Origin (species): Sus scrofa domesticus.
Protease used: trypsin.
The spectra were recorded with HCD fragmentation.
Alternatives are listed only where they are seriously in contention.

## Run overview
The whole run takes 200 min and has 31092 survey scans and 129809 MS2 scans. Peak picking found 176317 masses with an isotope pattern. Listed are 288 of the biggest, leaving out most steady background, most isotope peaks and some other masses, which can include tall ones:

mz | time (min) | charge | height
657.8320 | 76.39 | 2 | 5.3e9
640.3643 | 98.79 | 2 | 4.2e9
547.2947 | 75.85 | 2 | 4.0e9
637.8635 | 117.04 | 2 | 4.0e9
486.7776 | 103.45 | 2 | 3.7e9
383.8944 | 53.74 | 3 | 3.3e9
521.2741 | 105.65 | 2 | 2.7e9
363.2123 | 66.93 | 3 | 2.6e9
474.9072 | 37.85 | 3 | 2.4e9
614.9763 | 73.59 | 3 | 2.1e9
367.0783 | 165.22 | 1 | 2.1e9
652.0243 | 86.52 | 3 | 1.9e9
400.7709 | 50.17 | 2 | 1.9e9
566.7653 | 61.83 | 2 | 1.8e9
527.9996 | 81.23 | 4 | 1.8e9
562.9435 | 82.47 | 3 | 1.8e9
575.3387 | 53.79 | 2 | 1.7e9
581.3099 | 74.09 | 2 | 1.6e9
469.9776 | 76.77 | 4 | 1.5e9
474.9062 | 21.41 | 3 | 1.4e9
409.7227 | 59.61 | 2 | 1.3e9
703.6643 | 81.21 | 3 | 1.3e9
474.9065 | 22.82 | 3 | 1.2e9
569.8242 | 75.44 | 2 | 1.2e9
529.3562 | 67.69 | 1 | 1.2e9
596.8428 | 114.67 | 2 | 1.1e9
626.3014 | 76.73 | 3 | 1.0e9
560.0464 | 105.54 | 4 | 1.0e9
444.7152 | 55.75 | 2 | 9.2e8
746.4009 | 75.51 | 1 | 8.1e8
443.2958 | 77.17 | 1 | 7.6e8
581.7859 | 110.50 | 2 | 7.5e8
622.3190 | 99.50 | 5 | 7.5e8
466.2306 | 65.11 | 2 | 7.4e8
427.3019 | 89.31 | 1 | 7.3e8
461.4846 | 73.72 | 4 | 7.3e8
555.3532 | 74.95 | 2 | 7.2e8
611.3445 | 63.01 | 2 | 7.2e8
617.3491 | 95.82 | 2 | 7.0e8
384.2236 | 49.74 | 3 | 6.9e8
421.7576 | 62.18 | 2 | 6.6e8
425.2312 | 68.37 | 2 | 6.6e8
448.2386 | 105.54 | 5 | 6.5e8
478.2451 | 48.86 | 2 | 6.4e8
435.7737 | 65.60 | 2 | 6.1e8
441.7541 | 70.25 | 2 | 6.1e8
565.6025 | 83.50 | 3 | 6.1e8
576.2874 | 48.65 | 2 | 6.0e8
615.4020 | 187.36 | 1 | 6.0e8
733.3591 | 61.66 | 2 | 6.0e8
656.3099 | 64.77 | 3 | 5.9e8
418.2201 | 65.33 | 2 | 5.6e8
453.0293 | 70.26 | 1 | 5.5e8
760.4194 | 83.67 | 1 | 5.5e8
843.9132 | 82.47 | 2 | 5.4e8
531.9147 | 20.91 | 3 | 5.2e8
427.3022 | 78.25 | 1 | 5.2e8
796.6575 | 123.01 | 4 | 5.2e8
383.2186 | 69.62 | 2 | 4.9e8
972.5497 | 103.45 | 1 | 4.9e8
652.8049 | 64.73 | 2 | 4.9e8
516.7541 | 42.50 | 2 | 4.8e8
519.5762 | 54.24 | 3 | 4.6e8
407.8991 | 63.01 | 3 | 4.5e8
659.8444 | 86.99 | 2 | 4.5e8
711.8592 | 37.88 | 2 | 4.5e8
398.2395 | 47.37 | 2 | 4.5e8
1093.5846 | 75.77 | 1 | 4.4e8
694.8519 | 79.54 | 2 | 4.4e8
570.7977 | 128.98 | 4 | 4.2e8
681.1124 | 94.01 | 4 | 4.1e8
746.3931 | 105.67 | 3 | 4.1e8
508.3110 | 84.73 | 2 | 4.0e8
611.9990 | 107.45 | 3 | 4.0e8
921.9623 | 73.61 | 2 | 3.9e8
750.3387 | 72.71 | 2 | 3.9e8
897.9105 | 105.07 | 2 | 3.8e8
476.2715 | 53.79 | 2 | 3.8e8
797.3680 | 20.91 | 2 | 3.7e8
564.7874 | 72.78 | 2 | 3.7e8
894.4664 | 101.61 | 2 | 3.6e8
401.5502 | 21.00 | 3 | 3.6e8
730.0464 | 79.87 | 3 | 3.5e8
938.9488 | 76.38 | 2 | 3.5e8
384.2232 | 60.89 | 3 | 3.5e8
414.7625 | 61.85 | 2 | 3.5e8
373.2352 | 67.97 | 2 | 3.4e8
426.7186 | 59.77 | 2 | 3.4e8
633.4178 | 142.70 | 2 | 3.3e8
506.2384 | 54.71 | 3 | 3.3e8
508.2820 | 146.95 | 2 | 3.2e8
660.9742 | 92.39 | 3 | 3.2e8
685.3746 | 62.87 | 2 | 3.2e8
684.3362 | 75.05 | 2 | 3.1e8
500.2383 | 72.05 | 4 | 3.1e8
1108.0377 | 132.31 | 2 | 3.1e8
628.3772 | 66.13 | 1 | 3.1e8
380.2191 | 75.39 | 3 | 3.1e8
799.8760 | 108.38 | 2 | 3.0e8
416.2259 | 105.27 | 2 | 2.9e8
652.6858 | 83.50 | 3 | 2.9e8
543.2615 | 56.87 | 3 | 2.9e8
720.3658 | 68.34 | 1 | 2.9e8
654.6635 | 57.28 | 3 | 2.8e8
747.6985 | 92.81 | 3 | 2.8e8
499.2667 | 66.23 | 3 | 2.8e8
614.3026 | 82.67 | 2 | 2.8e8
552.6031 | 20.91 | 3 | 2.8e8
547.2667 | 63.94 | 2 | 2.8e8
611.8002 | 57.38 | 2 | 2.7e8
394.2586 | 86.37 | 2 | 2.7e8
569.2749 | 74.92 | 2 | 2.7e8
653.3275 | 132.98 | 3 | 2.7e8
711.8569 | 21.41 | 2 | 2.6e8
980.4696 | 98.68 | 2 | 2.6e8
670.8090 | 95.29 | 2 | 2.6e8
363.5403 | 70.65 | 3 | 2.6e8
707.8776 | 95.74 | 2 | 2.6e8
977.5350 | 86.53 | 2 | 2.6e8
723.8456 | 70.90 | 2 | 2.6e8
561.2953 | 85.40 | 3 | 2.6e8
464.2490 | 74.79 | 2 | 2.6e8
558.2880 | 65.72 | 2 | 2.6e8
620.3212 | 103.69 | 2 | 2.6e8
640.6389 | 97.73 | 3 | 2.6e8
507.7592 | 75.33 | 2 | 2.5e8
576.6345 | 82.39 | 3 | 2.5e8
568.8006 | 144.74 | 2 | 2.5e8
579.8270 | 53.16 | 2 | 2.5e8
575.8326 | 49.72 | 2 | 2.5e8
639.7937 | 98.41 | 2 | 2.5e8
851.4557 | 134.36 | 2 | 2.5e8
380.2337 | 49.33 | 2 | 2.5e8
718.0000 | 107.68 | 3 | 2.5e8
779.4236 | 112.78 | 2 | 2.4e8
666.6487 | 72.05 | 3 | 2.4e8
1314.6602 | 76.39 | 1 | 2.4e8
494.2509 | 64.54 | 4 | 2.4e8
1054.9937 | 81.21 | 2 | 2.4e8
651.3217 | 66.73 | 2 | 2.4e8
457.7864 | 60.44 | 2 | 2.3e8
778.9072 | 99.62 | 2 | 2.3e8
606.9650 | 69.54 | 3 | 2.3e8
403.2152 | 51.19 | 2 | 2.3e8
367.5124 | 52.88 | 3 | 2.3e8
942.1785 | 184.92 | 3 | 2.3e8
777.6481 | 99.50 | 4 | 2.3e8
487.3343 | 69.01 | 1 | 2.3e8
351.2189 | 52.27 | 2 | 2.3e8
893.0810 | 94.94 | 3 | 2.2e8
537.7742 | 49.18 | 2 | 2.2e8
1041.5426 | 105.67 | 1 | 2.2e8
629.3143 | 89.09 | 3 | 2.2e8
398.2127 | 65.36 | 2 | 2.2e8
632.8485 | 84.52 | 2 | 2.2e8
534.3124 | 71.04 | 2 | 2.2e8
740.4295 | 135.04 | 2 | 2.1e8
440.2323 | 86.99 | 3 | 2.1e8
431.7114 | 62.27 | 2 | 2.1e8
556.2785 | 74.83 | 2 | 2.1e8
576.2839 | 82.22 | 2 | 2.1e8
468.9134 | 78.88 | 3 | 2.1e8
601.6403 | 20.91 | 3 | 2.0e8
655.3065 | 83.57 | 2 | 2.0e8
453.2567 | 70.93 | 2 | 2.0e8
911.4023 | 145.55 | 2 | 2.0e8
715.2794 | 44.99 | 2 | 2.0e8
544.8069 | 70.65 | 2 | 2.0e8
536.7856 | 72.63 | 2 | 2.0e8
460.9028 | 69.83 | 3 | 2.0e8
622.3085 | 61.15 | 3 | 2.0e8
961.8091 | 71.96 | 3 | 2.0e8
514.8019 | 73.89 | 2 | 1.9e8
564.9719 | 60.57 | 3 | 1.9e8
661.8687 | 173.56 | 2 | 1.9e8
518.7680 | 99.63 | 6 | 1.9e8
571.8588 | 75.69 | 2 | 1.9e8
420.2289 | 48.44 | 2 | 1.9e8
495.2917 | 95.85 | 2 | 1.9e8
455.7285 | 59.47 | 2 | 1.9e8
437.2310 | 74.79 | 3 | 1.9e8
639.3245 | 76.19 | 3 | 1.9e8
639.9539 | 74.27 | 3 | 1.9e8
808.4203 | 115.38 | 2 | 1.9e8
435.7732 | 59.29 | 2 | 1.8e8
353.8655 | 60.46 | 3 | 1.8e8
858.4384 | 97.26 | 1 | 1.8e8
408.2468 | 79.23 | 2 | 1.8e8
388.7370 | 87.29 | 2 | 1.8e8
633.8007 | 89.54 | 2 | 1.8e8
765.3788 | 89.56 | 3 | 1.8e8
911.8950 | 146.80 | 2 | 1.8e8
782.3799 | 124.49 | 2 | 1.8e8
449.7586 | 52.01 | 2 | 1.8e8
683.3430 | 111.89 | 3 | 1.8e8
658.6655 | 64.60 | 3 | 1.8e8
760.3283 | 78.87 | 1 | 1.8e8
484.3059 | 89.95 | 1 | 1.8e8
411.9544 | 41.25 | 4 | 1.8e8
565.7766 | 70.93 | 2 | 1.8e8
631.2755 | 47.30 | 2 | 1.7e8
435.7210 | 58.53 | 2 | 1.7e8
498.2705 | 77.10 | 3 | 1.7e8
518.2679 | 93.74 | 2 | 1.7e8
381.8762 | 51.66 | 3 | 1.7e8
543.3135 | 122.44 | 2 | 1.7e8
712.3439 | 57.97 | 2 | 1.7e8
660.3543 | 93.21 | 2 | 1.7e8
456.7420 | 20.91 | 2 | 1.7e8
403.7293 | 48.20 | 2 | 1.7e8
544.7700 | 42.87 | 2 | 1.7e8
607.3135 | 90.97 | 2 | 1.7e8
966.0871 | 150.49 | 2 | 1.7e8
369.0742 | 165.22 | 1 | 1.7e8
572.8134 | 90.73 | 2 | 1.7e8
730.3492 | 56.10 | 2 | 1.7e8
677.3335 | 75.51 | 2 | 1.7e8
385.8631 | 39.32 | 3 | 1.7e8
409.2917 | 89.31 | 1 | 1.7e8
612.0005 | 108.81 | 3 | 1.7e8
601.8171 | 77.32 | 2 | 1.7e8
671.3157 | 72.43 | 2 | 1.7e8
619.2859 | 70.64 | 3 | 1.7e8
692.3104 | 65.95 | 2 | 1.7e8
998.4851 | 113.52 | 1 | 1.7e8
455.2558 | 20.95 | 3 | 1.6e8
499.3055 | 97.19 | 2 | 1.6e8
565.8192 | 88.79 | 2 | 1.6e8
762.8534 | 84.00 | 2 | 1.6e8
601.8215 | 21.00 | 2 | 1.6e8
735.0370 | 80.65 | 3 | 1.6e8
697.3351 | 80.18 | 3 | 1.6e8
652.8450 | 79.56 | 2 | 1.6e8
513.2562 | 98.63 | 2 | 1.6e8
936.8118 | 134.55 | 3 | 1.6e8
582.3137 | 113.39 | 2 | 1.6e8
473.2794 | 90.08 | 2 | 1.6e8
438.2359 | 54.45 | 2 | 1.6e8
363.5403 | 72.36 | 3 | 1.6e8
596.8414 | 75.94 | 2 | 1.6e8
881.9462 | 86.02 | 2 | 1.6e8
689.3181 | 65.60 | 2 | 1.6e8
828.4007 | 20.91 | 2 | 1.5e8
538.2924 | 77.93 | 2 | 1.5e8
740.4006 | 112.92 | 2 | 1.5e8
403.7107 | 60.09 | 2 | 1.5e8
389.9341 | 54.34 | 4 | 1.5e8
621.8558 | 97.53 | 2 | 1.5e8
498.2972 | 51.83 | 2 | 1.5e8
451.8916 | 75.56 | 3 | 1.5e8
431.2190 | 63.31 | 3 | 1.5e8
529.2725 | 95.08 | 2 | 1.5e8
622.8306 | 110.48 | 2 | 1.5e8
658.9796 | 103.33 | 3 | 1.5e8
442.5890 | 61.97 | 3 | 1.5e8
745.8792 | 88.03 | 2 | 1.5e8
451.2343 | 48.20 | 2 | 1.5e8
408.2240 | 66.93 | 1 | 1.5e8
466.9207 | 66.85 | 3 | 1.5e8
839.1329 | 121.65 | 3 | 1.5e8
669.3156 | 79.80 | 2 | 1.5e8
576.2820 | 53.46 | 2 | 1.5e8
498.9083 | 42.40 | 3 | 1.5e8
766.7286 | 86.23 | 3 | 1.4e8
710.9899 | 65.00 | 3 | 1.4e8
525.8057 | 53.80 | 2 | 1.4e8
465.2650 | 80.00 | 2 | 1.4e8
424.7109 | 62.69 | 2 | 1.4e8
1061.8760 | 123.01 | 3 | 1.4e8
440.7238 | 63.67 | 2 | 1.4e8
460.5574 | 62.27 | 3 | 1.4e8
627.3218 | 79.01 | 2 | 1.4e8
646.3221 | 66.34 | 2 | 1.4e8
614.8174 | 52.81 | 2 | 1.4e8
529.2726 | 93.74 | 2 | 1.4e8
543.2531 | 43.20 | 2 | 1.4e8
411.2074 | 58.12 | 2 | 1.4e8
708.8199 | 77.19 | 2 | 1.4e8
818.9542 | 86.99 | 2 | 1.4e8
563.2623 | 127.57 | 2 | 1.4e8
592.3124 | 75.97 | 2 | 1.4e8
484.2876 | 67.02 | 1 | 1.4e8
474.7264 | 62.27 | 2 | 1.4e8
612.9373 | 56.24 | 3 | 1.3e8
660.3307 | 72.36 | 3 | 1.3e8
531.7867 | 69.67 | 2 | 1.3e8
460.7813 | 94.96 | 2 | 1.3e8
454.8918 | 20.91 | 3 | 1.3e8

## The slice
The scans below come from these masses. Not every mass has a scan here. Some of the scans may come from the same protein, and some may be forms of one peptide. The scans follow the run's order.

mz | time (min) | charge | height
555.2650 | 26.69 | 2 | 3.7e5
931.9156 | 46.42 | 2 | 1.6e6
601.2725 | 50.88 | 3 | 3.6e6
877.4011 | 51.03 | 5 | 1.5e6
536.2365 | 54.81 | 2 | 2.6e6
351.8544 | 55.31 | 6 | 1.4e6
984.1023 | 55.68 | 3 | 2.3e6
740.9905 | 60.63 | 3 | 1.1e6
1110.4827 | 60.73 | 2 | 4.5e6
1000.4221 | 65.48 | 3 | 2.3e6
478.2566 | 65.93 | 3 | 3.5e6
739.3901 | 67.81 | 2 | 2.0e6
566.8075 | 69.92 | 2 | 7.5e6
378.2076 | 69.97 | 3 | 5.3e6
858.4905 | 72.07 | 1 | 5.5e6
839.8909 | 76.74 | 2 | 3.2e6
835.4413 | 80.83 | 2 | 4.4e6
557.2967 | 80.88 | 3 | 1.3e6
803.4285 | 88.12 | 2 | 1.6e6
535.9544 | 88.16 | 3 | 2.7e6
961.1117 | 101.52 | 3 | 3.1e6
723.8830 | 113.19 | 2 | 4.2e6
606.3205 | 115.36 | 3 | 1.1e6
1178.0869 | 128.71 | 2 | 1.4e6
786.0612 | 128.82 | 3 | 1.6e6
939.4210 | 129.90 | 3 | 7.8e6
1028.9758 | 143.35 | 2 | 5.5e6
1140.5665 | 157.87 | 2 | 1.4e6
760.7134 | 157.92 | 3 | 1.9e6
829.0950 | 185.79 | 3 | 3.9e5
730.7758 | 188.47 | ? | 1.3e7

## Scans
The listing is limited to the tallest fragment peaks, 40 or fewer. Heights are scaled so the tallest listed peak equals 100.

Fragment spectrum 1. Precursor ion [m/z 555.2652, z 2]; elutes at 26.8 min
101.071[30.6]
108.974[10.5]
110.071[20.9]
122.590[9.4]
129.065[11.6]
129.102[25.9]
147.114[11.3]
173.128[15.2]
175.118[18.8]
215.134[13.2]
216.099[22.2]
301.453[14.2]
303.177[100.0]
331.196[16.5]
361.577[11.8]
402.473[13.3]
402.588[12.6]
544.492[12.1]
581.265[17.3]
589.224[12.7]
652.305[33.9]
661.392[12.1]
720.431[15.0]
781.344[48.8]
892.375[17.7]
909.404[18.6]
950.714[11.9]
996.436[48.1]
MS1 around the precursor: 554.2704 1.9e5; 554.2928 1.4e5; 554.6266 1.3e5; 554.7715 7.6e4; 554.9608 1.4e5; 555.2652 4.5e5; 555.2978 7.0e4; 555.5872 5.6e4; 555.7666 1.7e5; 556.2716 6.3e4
Interpreted peaks: {"Q immonium": 101.07, "a2": 173.13, "y1": 175.12, "SQ internal": 216.10, "y2": 303.18, "y4": 581.27, "y5": 652.31, "y6": 781.34, "y7-NH3": 892.38, "y7": 909.40, "y8": 996.44}
Putative peptide: ISQEAYDQR [0.99]
Source protein: Tubulin-folding cofactor B (TBCB, Q8HXL4)

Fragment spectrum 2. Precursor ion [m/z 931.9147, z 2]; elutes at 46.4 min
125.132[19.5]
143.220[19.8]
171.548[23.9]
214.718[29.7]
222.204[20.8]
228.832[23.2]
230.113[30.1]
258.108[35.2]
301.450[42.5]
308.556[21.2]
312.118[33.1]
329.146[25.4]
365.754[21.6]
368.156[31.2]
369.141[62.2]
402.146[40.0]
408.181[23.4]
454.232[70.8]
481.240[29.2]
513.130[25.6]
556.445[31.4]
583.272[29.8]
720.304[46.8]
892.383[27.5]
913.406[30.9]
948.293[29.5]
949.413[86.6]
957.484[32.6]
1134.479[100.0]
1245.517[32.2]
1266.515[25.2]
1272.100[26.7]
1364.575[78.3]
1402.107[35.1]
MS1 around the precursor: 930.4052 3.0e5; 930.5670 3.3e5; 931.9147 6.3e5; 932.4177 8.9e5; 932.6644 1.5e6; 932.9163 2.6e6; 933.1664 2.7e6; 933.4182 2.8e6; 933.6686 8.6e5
Interpreted peaks: {"a2": 230.11, "b2": 258.11, "b3-NH3": 312.12, "b3": 329.15, "b4-H2O": 368.16, "b4-NH3": 369.14, "b5-H2O": 481.24, "b6-NH3": 583.27, "y6": 720.30, "y8": 892.38, "y9": 949.41, "y11": 1134.48, "y12-H2O": 1245.52, "y13": 1364.58}
Putative peptide: QEAGITEGQGTAGEEEEK [0.90]
Source protein: Density-regulated protein (DENR, A0A8D1PND3)

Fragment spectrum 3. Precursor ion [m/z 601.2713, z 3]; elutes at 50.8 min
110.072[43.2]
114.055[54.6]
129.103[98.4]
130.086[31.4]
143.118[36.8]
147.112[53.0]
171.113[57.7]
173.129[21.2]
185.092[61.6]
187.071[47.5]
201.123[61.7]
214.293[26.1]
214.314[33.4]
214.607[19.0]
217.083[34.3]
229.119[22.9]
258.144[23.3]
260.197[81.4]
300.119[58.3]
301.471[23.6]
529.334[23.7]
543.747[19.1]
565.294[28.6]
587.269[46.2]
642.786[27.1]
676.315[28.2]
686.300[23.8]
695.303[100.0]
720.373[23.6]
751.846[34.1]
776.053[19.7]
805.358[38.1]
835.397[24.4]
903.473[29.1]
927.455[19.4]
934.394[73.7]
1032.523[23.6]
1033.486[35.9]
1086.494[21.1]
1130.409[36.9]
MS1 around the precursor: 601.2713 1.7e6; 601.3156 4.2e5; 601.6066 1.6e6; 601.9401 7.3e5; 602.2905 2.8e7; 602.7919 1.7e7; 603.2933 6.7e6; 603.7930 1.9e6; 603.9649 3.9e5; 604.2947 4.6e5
Interpreted peaks: {"H immonium": 110.07, "b1": 114.06, "y1-H2O": 129.10, "y1-NH3": 130.09, "y1": 147.11, "IS-CO internal": 173.13, "b2": 185.09, "AD internal": 187.07, "IS internal": 201.12, "SE internal": 217.08, "DI internal": 229.12, "y2": 260.20, "b3": 300.12, "y10^2": 543.75, "y11^2": 587.27, "y12-H2O^2": 642.79, "y13-H2O^2": 686.30, "y13^2": 695.30, "y6": 720.37, "y14^2": 751.85, "y7": 835.40, "y10": 1086.49}
Putative peptide: (+42.01)-AADISESGGHDC(+57.02)KGDLK [0.99]
Source protein: Density-regulated protein (DENR, A0A8D1PND3)

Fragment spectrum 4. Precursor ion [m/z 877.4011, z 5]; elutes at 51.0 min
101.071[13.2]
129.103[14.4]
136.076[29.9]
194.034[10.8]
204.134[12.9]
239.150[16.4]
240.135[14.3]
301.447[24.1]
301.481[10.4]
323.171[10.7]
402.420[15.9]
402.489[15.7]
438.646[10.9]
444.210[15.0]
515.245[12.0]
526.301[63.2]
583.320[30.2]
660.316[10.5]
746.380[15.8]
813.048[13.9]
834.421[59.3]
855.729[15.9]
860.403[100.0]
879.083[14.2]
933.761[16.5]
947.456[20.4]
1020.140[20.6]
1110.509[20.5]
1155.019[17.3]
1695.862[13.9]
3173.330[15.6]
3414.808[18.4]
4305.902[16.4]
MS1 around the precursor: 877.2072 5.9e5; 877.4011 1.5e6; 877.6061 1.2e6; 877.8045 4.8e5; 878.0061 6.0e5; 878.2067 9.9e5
Interpreted peaks: {"Q immonium": 101.07, "y1-H2O": 129.10, "Y immonium": 136.08, "y2": 204.13, "b2-H2O": 239.15, "b2-NH3": 240.14, "PPQ internal": 323.17, "y5": 526.30, "y6": 583.32, "b12-NH3^2": 660.32, "y7": 746.38, "b22^3": 813.05, "b23^3": 855.73, "y9": 947.46, "b27^3": 1020.14, "y10": 1110.51}
Putative peptide: KQPHGQQKPSYGSGYQSHQGQQQSYN(+0.98)QSQYSNYGPPQGK [0.15]; alternatively KQPHGQ(+0.98)QKPSYGSGYQSHQGQQQSYNQSQYSNYGPPQGK [0.05]; alternatively KQPHGQQKPSYGSGYQSHQGQQQSYNQSQYSNYGPPQGK isolated at M+1 [0.05]; alternatively other [0.75]
Deamidation and a 13C precursor both add about 1 Da.
Source protein: Interleukin enhancer binding factor 3, 90kDa (ILF3, A0A0B8RSR5), if the peptide is right

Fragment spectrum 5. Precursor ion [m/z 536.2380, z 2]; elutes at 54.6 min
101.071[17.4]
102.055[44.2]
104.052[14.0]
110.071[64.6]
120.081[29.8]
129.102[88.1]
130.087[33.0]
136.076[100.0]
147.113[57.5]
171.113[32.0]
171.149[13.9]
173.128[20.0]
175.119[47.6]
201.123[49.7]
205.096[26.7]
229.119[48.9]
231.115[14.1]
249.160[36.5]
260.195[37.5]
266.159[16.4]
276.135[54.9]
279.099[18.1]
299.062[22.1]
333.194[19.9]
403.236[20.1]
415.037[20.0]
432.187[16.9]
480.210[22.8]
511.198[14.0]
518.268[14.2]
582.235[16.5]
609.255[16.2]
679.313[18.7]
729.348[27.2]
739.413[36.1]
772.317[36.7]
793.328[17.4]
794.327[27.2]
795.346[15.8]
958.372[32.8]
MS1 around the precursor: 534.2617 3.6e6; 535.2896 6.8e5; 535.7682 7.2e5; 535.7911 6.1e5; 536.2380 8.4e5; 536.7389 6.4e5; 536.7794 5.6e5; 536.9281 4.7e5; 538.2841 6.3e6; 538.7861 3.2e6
Interpreted peaks: {"E immonium": 102.06, "M immonium": 104.05, "y1-H2O": 129.10, "y1-NH3": 130.09, "Y immonium": 136.08, "y1": 147.11, "b2": 171.11, "y4": 480.21, "y5": 609.26, "y6": 772.32, "y8": 958.37}
Putative peptide: LGEYEDMSK [0.99]
Source protein: Tubulin-folding cofactor B (TBCB, Q8HXL4)

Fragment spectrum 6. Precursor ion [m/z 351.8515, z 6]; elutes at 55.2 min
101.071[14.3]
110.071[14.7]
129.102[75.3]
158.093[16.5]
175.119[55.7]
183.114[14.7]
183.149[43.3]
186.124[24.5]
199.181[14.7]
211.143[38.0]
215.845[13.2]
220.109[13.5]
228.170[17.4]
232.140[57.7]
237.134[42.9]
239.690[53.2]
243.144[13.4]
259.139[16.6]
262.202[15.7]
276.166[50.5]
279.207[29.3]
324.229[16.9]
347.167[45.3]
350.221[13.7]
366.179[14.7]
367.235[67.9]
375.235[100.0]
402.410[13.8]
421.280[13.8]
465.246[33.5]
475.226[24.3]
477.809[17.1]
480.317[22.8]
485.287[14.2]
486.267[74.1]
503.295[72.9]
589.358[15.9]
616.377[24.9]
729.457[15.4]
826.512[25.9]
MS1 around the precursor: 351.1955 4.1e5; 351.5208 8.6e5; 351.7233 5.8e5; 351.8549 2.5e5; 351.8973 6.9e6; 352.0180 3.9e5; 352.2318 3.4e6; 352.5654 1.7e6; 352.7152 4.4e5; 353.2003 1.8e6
Interpreted peaks: {"Q immonium": 101.07, "b2^2": 158.09, "y1": 175.12, "y3": 347.17, "b7^2": 465.25, "y4": 475.23}
Putative peptide: KWIC(+57.02)GRQIEIQFAQGDR isolated at M+1 [0.75]; alternatively other [0.25]
Source protein: Serine/arginine-rich splicing factor 10 (A0A4X1VZI0), if the peptide is right

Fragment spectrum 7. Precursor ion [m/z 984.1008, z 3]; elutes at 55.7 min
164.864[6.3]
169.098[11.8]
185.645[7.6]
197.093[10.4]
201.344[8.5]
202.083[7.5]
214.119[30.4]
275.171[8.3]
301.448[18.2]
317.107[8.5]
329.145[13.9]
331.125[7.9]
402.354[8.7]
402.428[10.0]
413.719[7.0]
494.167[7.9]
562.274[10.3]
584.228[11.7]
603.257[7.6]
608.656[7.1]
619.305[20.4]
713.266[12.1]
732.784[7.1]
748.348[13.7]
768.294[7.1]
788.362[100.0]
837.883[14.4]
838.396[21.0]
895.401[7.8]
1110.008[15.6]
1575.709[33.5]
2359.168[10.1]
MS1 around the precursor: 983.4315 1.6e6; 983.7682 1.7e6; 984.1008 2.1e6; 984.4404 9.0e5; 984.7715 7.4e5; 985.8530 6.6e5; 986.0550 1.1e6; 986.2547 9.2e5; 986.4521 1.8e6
Interpreted peaks: {"b2-NH3": 197.09, "NS internal": 202.08, "b2": 214.12, "y2": 275.17, "NSD internal": 317.11, "NVD internal": 329.15, "SEN internal": 331.13, "y5": 562.27, "b6-NH3": 584.23, "y6": 619.31, "b7-NH3": 713.27, "y7": 748.35, "y14^2": 788.36, "y15^2": 837.88, "y16^2": 895.40, "y20^2": 1110.01, "y14": 1575.71}
Putative peptide: VNSDNAESENVDVPQEDETKEGTGEQK isolated at M+2 [0.85]; alternatively other [0.15]
Source protein: Interleukin enhancer binding factor 3, 90kDa (ILF3, A0A0B8RSR5)

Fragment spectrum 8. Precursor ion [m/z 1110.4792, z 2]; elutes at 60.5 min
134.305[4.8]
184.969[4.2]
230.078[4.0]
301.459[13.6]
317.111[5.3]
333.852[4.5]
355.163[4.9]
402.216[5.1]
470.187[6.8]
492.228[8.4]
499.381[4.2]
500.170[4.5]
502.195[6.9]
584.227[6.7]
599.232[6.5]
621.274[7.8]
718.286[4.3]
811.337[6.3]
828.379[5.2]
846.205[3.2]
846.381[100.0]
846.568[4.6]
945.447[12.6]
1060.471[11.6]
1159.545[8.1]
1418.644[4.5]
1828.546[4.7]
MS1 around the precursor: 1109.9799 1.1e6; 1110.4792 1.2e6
Interpreted peaks: {"DN internal": 230.08, "NSD internal": 317.11, "PQE internal": 355.16, "PQED internal": 470.19, "y4": 492.23, "b6-NH3": 584.23, "PQEDE internal": 599.23, "y5": 621.27, "y7": 846.38, "y8": 945.45, "y9": 1060.47, "y10": 1159.55}
Putative peptide: VNSDNAESENVDVPQEDETK isolated at M+1 [0.60]; alternatively VNSDNAESEN(+0.98)VDVPQEDETK [0.15]; alternatively VN(+0.98)SDNAESENVDVPQEDETK [0.05]; alternatively VNSDN(+0.98)AESENVDVPQEDETK [0.05]
Deamidation and a 13C precursor both add about 1 Da.
Source protein: Interleukin enhancer binding factor 3, 90kDa (ILF3, A0A0B8RSR5)

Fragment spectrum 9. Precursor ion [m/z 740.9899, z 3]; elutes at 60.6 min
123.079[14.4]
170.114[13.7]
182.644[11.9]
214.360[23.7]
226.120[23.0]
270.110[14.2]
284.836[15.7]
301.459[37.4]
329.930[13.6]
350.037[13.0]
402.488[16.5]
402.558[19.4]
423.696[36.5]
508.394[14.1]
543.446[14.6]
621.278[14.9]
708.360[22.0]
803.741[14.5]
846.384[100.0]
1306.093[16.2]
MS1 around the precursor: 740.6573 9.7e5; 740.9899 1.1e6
Interpreted peaks: {"y7^2": 423.70, "y5": 621.28, "y7": 846.38}
Putative peptide: VNSDNAESENVDVPQEDETK isolated at M+2 [0.40]; alternatively VN(+0.98)SDNAESENVDVPQEDETK isolated at M+1 [0.05]; alternatively VNSDNAESEN(+0.98)VDVPQEDETK isolated at M+1 [0.05]; alternatively VNSDN(+0.98)AESENVDVPQEDETK isolated at M+1 [0.05]; alternatively other [0.45]
Deamidation and a 13C precursor both add about 1 Da.
Source protein: Interleukin enhancer binding factor 3, 90kDa (ILF3, A0A0B8RSR5), if the peptide is right

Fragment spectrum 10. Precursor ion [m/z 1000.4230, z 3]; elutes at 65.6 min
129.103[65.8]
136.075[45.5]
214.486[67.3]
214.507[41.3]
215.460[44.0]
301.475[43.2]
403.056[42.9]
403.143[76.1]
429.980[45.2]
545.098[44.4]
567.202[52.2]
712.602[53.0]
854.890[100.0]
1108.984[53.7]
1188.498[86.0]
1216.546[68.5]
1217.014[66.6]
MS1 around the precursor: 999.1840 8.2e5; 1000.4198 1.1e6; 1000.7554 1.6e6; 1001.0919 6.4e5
Interpreted peaks: {"y1-H2O": 129.10, "Y immonium": 136.08, "b6": 567.20, "y19^2": 854.89, "y24^2": 1108.98, "y13": 1216.55}
Putative peptide: SGGN(+0.98)SYGTGGSSYNPGSHGGYGGGSGVGSYQGK isolated at M+1 [0.25]; alternatively SGGNSYGTGGSSYN(+0.98)PGSHGGYGGGSGVGSYQGK isolated at M+1 [0.15]; alternatively SGGNSYGTGGSSYNPGSHGGYGGGSGVGSYQGK isolated at M+2 [0.15]; alternatively other [0.45]
Deamidation and a 13C precursor both add about 1 Da.
Source protein: Interleukin enhancer binding factor 3, 90kDa (ILF3, A0A0B8RSR5), if the peptide is right

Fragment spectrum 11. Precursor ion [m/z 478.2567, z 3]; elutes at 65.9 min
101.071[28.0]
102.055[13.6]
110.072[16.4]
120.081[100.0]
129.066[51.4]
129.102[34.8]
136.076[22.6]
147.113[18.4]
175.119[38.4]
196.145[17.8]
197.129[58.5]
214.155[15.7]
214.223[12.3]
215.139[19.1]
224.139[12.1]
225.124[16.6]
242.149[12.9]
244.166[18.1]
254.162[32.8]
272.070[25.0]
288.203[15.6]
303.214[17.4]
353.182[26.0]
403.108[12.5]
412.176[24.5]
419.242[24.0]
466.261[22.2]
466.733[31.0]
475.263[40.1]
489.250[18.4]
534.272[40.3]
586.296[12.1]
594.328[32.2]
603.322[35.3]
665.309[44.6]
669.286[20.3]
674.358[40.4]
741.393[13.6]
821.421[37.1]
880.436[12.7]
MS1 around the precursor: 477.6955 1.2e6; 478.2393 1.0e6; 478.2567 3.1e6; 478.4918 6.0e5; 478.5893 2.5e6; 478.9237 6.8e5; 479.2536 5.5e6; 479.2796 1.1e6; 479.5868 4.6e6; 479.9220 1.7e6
Interpreted peaks: {"a1": 101.07, "E immonium": 102.06, "F immonium": 120.08, "y1-H2O": 129.10, "y1": 147.11, "a2": 214.16, "b2-H2O": 224.14, "b2-NH3": 225.12, "b2": 242.15, "y2": 303.21, "b3-H2O": 353.18, "b4-H2O": 466.26, "y8-NH3^2": 466.73, "y4": 475.26, "y5-NH3": 586.30, "b5-H2O": 594.33, "y5": 603.32, "y6": 674.36, "b6-H2O": 741.39, "y7": 821.42}
Putative peptide: QIEIQFAQGDRK [0.99]
Source protein: Serine/arginine-rich splicing factor 10 (A0A4X1VZI0)

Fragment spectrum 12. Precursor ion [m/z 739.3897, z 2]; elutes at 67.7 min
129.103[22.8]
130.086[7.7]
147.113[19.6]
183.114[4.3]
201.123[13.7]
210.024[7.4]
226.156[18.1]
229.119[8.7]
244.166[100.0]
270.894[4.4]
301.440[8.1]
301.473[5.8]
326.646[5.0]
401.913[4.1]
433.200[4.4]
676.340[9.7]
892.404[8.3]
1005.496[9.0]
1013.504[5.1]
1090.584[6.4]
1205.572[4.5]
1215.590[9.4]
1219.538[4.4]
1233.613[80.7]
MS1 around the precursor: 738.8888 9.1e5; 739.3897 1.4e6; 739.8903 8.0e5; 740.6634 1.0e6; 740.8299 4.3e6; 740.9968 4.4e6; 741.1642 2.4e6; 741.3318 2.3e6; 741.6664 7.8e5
Interpreted peaks: {"y1-H2O": 129.10, "y1-NH3": 130.09, "y1": 147.11, "a2": 201.12, "y2-H2O": 226.16, "b2": 229.12, "y2": 244.17, "b8": 1005.50, "b10-H2O": 1215.59, "b10": 1233.61}
Putative peptide: EVITDRYQLDPK isolated at M+1 [0.90]
Source protein: Epithelial cell adhesion molecule (TACSTD1, Q75QW1)

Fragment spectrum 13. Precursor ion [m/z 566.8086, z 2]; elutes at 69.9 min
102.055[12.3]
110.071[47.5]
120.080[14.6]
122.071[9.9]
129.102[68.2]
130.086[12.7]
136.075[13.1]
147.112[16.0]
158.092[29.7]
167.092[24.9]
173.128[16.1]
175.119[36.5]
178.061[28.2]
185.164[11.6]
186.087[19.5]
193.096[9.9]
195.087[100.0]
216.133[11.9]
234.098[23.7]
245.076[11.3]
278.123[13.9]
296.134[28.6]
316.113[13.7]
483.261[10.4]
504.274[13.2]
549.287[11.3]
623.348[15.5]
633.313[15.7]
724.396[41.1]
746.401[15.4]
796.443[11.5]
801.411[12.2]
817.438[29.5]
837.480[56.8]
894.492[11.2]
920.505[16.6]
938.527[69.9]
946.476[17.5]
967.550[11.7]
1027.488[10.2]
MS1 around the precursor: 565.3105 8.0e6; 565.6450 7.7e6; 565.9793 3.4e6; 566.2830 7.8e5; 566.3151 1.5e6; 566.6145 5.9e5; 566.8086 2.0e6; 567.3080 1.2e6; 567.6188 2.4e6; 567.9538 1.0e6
Interpreted peaks: {"H immonium": 110.07, "F immonium": 120.08, "y1-NH3": 158.09, "a2": 167.09, "y1": 175.12, "b2": 195.09, "b3-H2O": 278.12, "b3": 296.13, "b6": 623.35, "y6": 724.40, "y7": 837.48, "y8": 938.53}
Putative peptide: GHTLTLSFTR [0.99]
Source protein: Lysosome-associated membrane glycoprotein 1 (LAMP1, A0A8D1DTS3)

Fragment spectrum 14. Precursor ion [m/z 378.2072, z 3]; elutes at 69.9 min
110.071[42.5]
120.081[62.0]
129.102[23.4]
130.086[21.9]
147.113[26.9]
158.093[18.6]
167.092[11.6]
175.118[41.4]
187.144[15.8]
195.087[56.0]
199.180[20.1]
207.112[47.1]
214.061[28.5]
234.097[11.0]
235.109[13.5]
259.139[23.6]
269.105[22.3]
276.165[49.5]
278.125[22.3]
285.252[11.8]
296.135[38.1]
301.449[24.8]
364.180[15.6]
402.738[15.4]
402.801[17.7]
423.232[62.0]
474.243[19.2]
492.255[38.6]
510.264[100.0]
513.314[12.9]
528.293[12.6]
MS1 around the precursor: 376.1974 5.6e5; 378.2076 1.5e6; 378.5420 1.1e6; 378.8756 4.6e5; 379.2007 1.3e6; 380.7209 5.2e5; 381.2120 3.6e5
Same neutral mass as scan 13, at another charge and at about the same time. Shared peaks include that scan's b2, b3 and y1.
Interpreted peaks: {"H immonium": 110.07, "F immonium": 120.08, "y1-NH3": 158.09, "a2": 167.09, "y1": 175.12, "b2": 195.09, "y2-NH3": 259.14, "y2": 276.17, "b3-H2O": 278.13, "b3": 296.14, "y3": 423.23, "b5-H2O": 492.26, "b5": 510.26}
Putative peptide: GHTLTLSFTR [0.99]
Source protein: Lysosome-associated membrane glycoprotein 1 (LAMP1, A0A8D1DTS3)

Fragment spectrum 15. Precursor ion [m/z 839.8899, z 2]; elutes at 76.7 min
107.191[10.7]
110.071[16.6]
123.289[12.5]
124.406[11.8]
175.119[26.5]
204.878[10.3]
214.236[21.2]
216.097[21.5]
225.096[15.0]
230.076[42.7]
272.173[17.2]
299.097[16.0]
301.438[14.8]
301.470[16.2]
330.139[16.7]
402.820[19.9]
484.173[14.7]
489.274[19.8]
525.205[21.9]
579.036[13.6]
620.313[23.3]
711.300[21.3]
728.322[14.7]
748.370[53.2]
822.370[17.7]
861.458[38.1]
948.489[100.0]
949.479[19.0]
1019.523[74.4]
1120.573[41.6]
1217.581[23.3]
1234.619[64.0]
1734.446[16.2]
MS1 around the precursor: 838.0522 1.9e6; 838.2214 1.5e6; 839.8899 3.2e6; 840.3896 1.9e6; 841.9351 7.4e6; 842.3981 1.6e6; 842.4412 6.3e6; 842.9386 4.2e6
Interpreted peaks: {"y1": 175.12, "SQ internal": 216.10, "b2": 230.08, "b3-H2O": 299.10, "NSQ internal": 330.14, "y4": 489.27, "y5": 620.31, "y6": 748.37, "y7": 861.46, "y8": 948.49, "y9": 1019.52, "y10": 1120.57, "y11-NH3": 1217.58, "y11": 1234.62}
Putative peptide: DNSQNTASLQMNSLR [0.75]; alternatively other [0.25]

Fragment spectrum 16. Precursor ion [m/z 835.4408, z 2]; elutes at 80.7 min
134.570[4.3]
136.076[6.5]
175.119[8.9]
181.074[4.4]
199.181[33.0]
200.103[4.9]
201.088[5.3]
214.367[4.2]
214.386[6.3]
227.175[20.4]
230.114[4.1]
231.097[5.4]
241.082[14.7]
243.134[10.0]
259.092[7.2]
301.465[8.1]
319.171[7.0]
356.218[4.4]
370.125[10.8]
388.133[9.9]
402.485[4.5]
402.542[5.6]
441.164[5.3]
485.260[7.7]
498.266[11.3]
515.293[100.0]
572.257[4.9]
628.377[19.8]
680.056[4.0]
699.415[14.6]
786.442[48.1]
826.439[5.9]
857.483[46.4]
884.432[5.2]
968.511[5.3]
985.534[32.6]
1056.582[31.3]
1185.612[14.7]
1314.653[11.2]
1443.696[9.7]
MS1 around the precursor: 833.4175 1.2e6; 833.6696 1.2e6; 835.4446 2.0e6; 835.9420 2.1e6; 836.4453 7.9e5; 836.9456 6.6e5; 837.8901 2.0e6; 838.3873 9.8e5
Interpreted peaks: {"y1": 175.12, "a2": 199.18, "AQ internal": 200.10, "EA internal": 201.09, "b2": 227.18, "ASA internal": 230.11, "EE-CO internal": 231.10, "EE-H2O internal": 241.08, "IE internal": 243.13, "EE internal": 259.09, "y3": 319.17, "b3": 356.22, "EEE-H2O internal": 370.13, "EEE internal": 388.13, "b4": 485.26, "y5-NH3": 498.27, "y5": 515.29, "y6": 628.38, "y7": 699.42, "y8": 786.44, "precursor-H2O^2": 826.44, "y9": 857.48, "b8": 884.43, "y10-NH3": 968.51, "y10": 985.53, "y11": 1056.58, "y12": 1185.61, "y13": 1314.65, "y14": 1443.70}
Putative peptide: LIEEEAQASAIPVGSR [0.99]
Source protein: Tubulin-folding cofactor B (TBCB, Q8HXL4)

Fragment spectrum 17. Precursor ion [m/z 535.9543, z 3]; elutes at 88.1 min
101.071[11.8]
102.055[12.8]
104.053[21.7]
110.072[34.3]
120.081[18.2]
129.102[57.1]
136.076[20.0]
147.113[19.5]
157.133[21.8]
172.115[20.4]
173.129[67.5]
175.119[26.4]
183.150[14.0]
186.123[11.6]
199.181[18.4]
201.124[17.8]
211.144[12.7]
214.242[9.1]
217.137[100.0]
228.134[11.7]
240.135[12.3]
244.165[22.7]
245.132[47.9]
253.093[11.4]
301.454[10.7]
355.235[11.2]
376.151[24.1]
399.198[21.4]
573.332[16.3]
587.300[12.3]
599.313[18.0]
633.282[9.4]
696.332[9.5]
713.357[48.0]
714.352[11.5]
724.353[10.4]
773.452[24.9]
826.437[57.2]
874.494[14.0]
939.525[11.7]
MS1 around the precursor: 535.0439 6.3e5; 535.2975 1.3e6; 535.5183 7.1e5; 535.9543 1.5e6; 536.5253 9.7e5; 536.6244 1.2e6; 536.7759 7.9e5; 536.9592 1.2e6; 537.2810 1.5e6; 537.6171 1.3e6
Interpreted peaks: {"Q immonium": 101.07, "a1": 102.06, "y1-H2O": 129.10, "Y immonium": 136.08, "y1": 147.11, "b2-H2O": 240.14, "y5": 573.33, "b5": 633.28, "b6-H2O": 714.35, "y7": 773.45, "y8": 874.49}
Putative peptide: EKPYDVTSLQNALK [0.90]
Source protein: Epithelial cell adhesion molecule (TACSTD1, Q75QW1)

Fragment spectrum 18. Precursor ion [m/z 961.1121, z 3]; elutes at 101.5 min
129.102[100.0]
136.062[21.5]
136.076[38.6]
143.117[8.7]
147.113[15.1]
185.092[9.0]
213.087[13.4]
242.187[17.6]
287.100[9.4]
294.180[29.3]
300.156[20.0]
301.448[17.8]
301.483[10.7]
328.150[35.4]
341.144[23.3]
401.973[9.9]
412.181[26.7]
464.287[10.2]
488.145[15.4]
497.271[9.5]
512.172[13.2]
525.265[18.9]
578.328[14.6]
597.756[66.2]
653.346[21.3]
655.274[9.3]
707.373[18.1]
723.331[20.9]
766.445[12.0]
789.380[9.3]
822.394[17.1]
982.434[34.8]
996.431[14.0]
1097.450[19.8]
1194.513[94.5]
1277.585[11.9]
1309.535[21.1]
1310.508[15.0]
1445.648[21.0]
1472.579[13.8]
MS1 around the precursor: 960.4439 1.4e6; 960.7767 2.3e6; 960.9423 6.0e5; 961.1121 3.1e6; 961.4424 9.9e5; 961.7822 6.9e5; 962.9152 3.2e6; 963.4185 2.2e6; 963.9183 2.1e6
Interpreted peaks: {"y1-H2O": 129.10, "Y immonium": 136.08, "y1": 147.11, "DP-CO internal": 185.09, "DP internal": 213.09, "b2": 242.19, "NDG internal": 287.10, "y2": 294.18, "PEN internal": 341.14, "PENA internal": 412.18, "y4": 464.29, "DPDC(+57.02) internal": 488.15, "PENAI internal": 525.27, "y5": 578.33, "y10^2": 597.76, "y11^2": 655.27, "y6": 707.37, "b7": 766.45, "y7": 822.39, "y8": 982.43, "y9": 1097.45, "y10": 1194.51, "y11": 1309.54, "y12": 1472.58}
Putative peptide: LKPENAIQNNDGLYDPDC(+57.02)DENGLFK isolated at M+2 [0.95]
Source protein: Epithelial cell adhesion molecule (TACSTD1, Q75QW1)

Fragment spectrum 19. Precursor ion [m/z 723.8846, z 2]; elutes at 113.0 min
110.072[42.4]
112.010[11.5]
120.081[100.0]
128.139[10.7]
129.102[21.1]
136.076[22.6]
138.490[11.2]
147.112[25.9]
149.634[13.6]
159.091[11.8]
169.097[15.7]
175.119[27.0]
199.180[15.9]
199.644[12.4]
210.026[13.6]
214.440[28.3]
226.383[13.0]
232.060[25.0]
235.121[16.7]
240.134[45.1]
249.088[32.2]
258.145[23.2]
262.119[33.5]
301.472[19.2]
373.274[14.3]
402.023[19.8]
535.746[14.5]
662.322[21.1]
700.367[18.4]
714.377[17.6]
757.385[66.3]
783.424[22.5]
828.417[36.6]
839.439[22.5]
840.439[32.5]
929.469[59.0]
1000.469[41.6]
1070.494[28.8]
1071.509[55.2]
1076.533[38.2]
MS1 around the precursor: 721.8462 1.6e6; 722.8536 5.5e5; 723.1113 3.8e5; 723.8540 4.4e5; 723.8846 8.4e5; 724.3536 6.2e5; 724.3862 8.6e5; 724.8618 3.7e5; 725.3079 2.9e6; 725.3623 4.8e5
Interpreted peaks: {"F immonium": 120.08, "y1": 175.12, "b3-H2O": 240.13, "b3": 258.15, "y6": 700.37, "y7": 757.39, "y8": 828.42, "y9": 929.47, "y10": 1076.53}
Putative peptide: GSLLFTAGPLEEGR [0.99]
Source protein: Biliverdin reductase A (BLVRA, A0A4X1UGZ2)

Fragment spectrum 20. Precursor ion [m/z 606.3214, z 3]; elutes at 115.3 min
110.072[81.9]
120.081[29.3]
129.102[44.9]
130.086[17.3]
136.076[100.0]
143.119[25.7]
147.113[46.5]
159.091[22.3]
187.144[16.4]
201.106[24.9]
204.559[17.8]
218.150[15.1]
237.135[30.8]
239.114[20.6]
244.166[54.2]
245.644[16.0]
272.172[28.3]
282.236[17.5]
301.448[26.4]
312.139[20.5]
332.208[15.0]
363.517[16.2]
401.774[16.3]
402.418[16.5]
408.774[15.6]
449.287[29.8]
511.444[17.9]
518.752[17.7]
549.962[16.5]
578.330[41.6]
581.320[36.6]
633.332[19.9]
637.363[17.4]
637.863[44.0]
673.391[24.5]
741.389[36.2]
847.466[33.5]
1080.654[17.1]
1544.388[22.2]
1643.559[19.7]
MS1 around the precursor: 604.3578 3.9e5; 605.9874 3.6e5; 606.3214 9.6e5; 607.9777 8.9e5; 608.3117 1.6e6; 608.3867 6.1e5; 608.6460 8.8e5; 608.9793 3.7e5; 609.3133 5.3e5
Interpreted peaks: {"H immonium": 110.07, "y1-H2O": 129.10, "y1-NH3": 130.09, "Y immonium": 136.08, "y1": 147.11, "W immonium": 159.09, "y2": 218.15, "b2": 237.14, "b3-H2O": 332.21, "b4": 449.29, "b5": 578.33, "y6": 633.33, "b6": 741.39, "y8": 847.47}
Putative peptide: HVLVEYPMTLSWAAAK isolated at M+1 [0.99]
Source protein: Biliverdin reductase A (BLVRA, A0A4X1UGZ2)

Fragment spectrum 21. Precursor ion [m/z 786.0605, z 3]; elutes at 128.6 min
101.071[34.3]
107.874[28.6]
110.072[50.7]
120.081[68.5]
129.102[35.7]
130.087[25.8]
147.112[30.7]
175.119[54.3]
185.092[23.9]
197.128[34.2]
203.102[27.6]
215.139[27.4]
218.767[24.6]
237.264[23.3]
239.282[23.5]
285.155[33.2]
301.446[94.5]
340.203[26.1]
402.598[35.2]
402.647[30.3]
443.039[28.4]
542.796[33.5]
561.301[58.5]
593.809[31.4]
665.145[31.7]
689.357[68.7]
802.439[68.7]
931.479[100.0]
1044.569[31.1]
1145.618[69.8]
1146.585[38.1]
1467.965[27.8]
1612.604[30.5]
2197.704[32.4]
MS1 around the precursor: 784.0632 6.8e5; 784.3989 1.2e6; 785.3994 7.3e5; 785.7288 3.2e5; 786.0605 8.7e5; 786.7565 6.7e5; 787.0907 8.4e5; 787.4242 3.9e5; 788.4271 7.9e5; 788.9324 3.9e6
Interpreted peaks: {"Q immonium": 101.07, "F immonium": 120.08, "y1": 175.12, "b2-H2O": 185.09, "TL-H2O internal": 197.13, "b2": 203.10, "TL internal": 215.14, "y5": 561.30, "y6": 689.36, "y7": 802.44, "y8": 931.48, "y9": 1044.57, "y10": 1145.62}
Putative peptide: TTFGGSC(+57.02)SAQLVTLELQGESLR isolated at M+2 [0.90]
Source protein: Lysosome-associated membrane glycoprotein 1 (LAMP1, A0A8D1DTS3)

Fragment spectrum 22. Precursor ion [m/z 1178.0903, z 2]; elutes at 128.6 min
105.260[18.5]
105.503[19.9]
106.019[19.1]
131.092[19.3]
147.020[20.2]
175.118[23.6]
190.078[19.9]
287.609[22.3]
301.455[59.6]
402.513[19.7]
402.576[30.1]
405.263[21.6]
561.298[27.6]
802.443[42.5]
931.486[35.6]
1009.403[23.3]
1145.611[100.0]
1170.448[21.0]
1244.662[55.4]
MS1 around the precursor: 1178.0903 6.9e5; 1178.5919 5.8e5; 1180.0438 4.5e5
Interpreted peaks: {"y1": 175.12, "y5": 561.30, "y7": 802.44, "y8": 931.49, "y10": 1145.61, "y11": 1244.66}
Putative peptide: TTFGGSC(+57.02)SAQLVTLELQGESLR isolated at M+1 [0.90]
Source protein: Lysosome-associated membrane glycoprotein 1 (LAMP1, A0A8D1DTS3)

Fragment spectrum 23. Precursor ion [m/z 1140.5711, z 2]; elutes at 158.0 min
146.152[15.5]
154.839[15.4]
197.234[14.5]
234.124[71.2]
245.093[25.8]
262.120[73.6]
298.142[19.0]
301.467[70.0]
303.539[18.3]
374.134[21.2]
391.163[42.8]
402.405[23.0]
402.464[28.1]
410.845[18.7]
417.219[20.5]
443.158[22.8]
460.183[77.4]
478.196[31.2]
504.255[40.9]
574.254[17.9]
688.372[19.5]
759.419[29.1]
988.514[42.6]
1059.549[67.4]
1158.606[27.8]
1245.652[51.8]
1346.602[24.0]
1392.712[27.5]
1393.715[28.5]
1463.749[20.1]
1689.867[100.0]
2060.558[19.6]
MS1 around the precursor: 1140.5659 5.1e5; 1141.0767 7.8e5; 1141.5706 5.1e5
Interpreted peaks: {"a2": 234.12, "b2-NH3": 245.09, "b2": 262.12, "b3-NH3": 374.13, "b3": 391.16, "y3": 417.22, "b4-H2O": 460.18, "b4": 478.20, "y4": 504.26, "b5-NH3": 574.25, "y6": 688.37, "y7": 759.42, "y10": 988.51, "y11": 1059.55, "y12": 1158.61, "y13": 1245.65, "y14": 1392.71, "y14 M+1": 1393.72, "y15": 1463.75, "y17": 1689.87}
Putative peptide: NFESLPEAFSVASAAAALSQNR [0.99]
Source protein: Dolichyl-diphosphooligosaccharide--protein glycosyltransferase subunit 2 (RPN2, Q9GL01)

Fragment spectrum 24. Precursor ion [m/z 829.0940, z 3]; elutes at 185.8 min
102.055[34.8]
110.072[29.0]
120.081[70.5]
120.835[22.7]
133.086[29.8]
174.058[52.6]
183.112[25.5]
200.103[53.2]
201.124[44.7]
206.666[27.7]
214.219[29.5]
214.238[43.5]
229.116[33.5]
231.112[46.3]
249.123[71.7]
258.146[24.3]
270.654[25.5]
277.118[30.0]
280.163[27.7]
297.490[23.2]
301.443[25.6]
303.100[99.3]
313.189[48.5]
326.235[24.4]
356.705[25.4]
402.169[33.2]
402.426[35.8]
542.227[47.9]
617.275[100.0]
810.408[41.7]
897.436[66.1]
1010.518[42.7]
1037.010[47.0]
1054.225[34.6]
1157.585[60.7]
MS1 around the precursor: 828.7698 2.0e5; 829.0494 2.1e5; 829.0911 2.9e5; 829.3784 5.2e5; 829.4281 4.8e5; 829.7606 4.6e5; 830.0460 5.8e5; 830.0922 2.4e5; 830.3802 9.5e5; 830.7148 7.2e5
Interpreted peaks: {"E immonium": 102.06, "F immonium": 120.08, "b1": 174.06, "VTG internal": 258.15, "b2": 303.10, "b3": 402.17, "b5-H2O": 542.23, "y7": 810.41, "y8": 897.44, "y9": 1010.52, "y10": 1157.59}
Putative peptide: (+42.01)-MEVTGLSAPTVTVFISSSLNSFR [0.90]
Source protein: Tubulin-folding cofactor B (TBCB, Q8HXL4)

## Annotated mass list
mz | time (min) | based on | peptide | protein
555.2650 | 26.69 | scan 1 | ISQEAYDQR | TBCB
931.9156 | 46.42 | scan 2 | QEAGITEGQGTAGEEEEK | DENR
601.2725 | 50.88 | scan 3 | (+42.01)-AADISESGGHDC(+57.02)KGDLK | DENR
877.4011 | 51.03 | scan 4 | KQPHGQQKPSYGSGYQSHQGQQQSYN(+0.98)QSQYSNYGPPQGK (only a guess) | ILF3, if the peptide is right
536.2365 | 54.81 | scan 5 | LGEYEDMSK | TBCB
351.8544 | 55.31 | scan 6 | KWIC(+57.02)GRQIEIQFAQGDR isolated at M+1 (uncertain) | Serine/arginine-rich splicing factor 10 (A0A4X1VZI0), if the peptide is right
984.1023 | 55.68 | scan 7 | VNSDNAESENVDVPQEDETKEGTGEQK isolated at M+2 | ILF3
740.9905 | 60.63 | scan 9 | VNSDNAESENVDVPQEDETK isolated at M+2 (only a guess) | ILF3, if the peptide is right
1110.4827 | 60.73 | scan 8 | VNSDNAESENVDVPQEDETK isolated at M+1 (uncertain) | ILF3
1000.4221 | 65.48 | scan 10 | SGGN(+0.98)SYGTGGSSYNPGSHGGYGGGSGVGSYQGK isolated at M+1 (only a guess) | ILF3, if the peptide is right
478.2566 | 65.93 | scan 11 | QIEIQFAQGDRK | Serine/arginine-rich splicing factor 10 (A0A4X1VZI0)
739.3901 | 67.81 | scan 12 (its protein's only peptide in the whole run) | EVITDRYQLDPK isolated at M+1 | TACSTD1 (rests on one peptide)
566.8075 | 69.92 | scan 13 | GHTLTLSFTR | LAMP1
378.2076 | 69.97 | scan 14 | GHTLTLSFTR | LAMP1
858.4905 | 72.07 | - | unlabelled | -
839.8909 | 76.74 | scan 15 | DNSQNTASLQMNSLR (uncertain) | -
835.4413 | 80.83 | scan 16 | LIEEEAQASAIPVGSR | TBCB
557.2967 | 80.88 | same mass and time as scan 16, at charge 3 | LIEEEAQASAIPVGSR | TBCB
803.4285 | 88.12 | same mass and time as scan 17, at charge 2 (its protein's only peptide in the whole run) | EKPYDVTSLQNALK | TACSTD1 (rests on one peptide)
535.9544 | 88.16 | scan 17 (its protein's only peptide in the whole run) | EKPYDVTSLQNALK | TACSTD1 (rests on one peptide)
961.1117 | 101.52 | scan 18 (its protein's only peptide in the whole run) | LKPENAIQNNDGLYDPDC(+57.02)DENGLFK isolated at M+2 | TACSTD1 (rests on one peptide)
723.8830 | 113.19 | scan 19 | GSLLFTAGPLEEGR | BLVRA
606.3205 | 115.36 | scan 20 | HVLVEYPMTLSWAAAK isolated at M+1 | BLVRA
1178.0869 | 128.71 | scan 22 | TTFGGSC(+57.02)SAQLVTLELQGESLR isolated at M+1 | LAMP1
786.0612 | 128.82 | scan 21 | TTFGGSC(+57.02)SAQLVTLELQGESLR isolated at M+2 | LAMP1
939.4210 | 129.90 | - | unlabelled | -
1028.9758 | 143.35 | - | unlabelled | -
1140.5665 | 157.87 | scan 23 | NFESLPEAFSVASAAAALSQNR | RPN2
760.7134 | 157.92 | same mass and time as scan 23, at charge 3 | NFESLPEAFSVASAAAALSQNR | RPN2
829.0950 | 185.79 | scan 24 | (+42.01)-MEVTGLSAPTVTVFISSSLNSFR | TBCB
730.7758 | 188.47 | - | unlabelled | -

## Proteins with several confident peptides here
- Scans 1, 5, 16 and 24: 4 peptides of Tubulin-folding cofactor B (TBCB, Q8HXL4). These scans cover residues 1-23, 95-103, 109-117 and 149-164 of its 244 residues.
- Scans 2 and 3: 2 peptides of Density-regulated protein (DENR, A0A8D1PND3). These scans cover residues 2-18 and 76-93 of its 198 residues.
- Scans 7 and 8: 2 peptides of Interleukin enhancer binding factor 3, 90kDa (ILF3, A0A0B8RSR5). These scans cover residues 55-81 of its 885 residues. Scans 4, 9 and 10 may belong here too.
- Scans 12, 17 and 18: 3 peptides of Epithelial cell adhesion molecule (TACSTD1, Q75QW1). These scans cover residues 82-106 and 154-179 of its 314 residues.
- Scans 13, 14, 21 and 22: 2 peptides of Lysosome-associated membrane glycoprotein 1 (LAMP1, A0A8D1DTS3). These scans cover residues 94-103 and 259-280 of its 413 residues.
- Scans 19 and 20: 2 peptides of Biliverdin reductase A (BLVRA, A0A4X1UGZ2). These scans cover residues 235-250 and 290-303 of its 438 residues.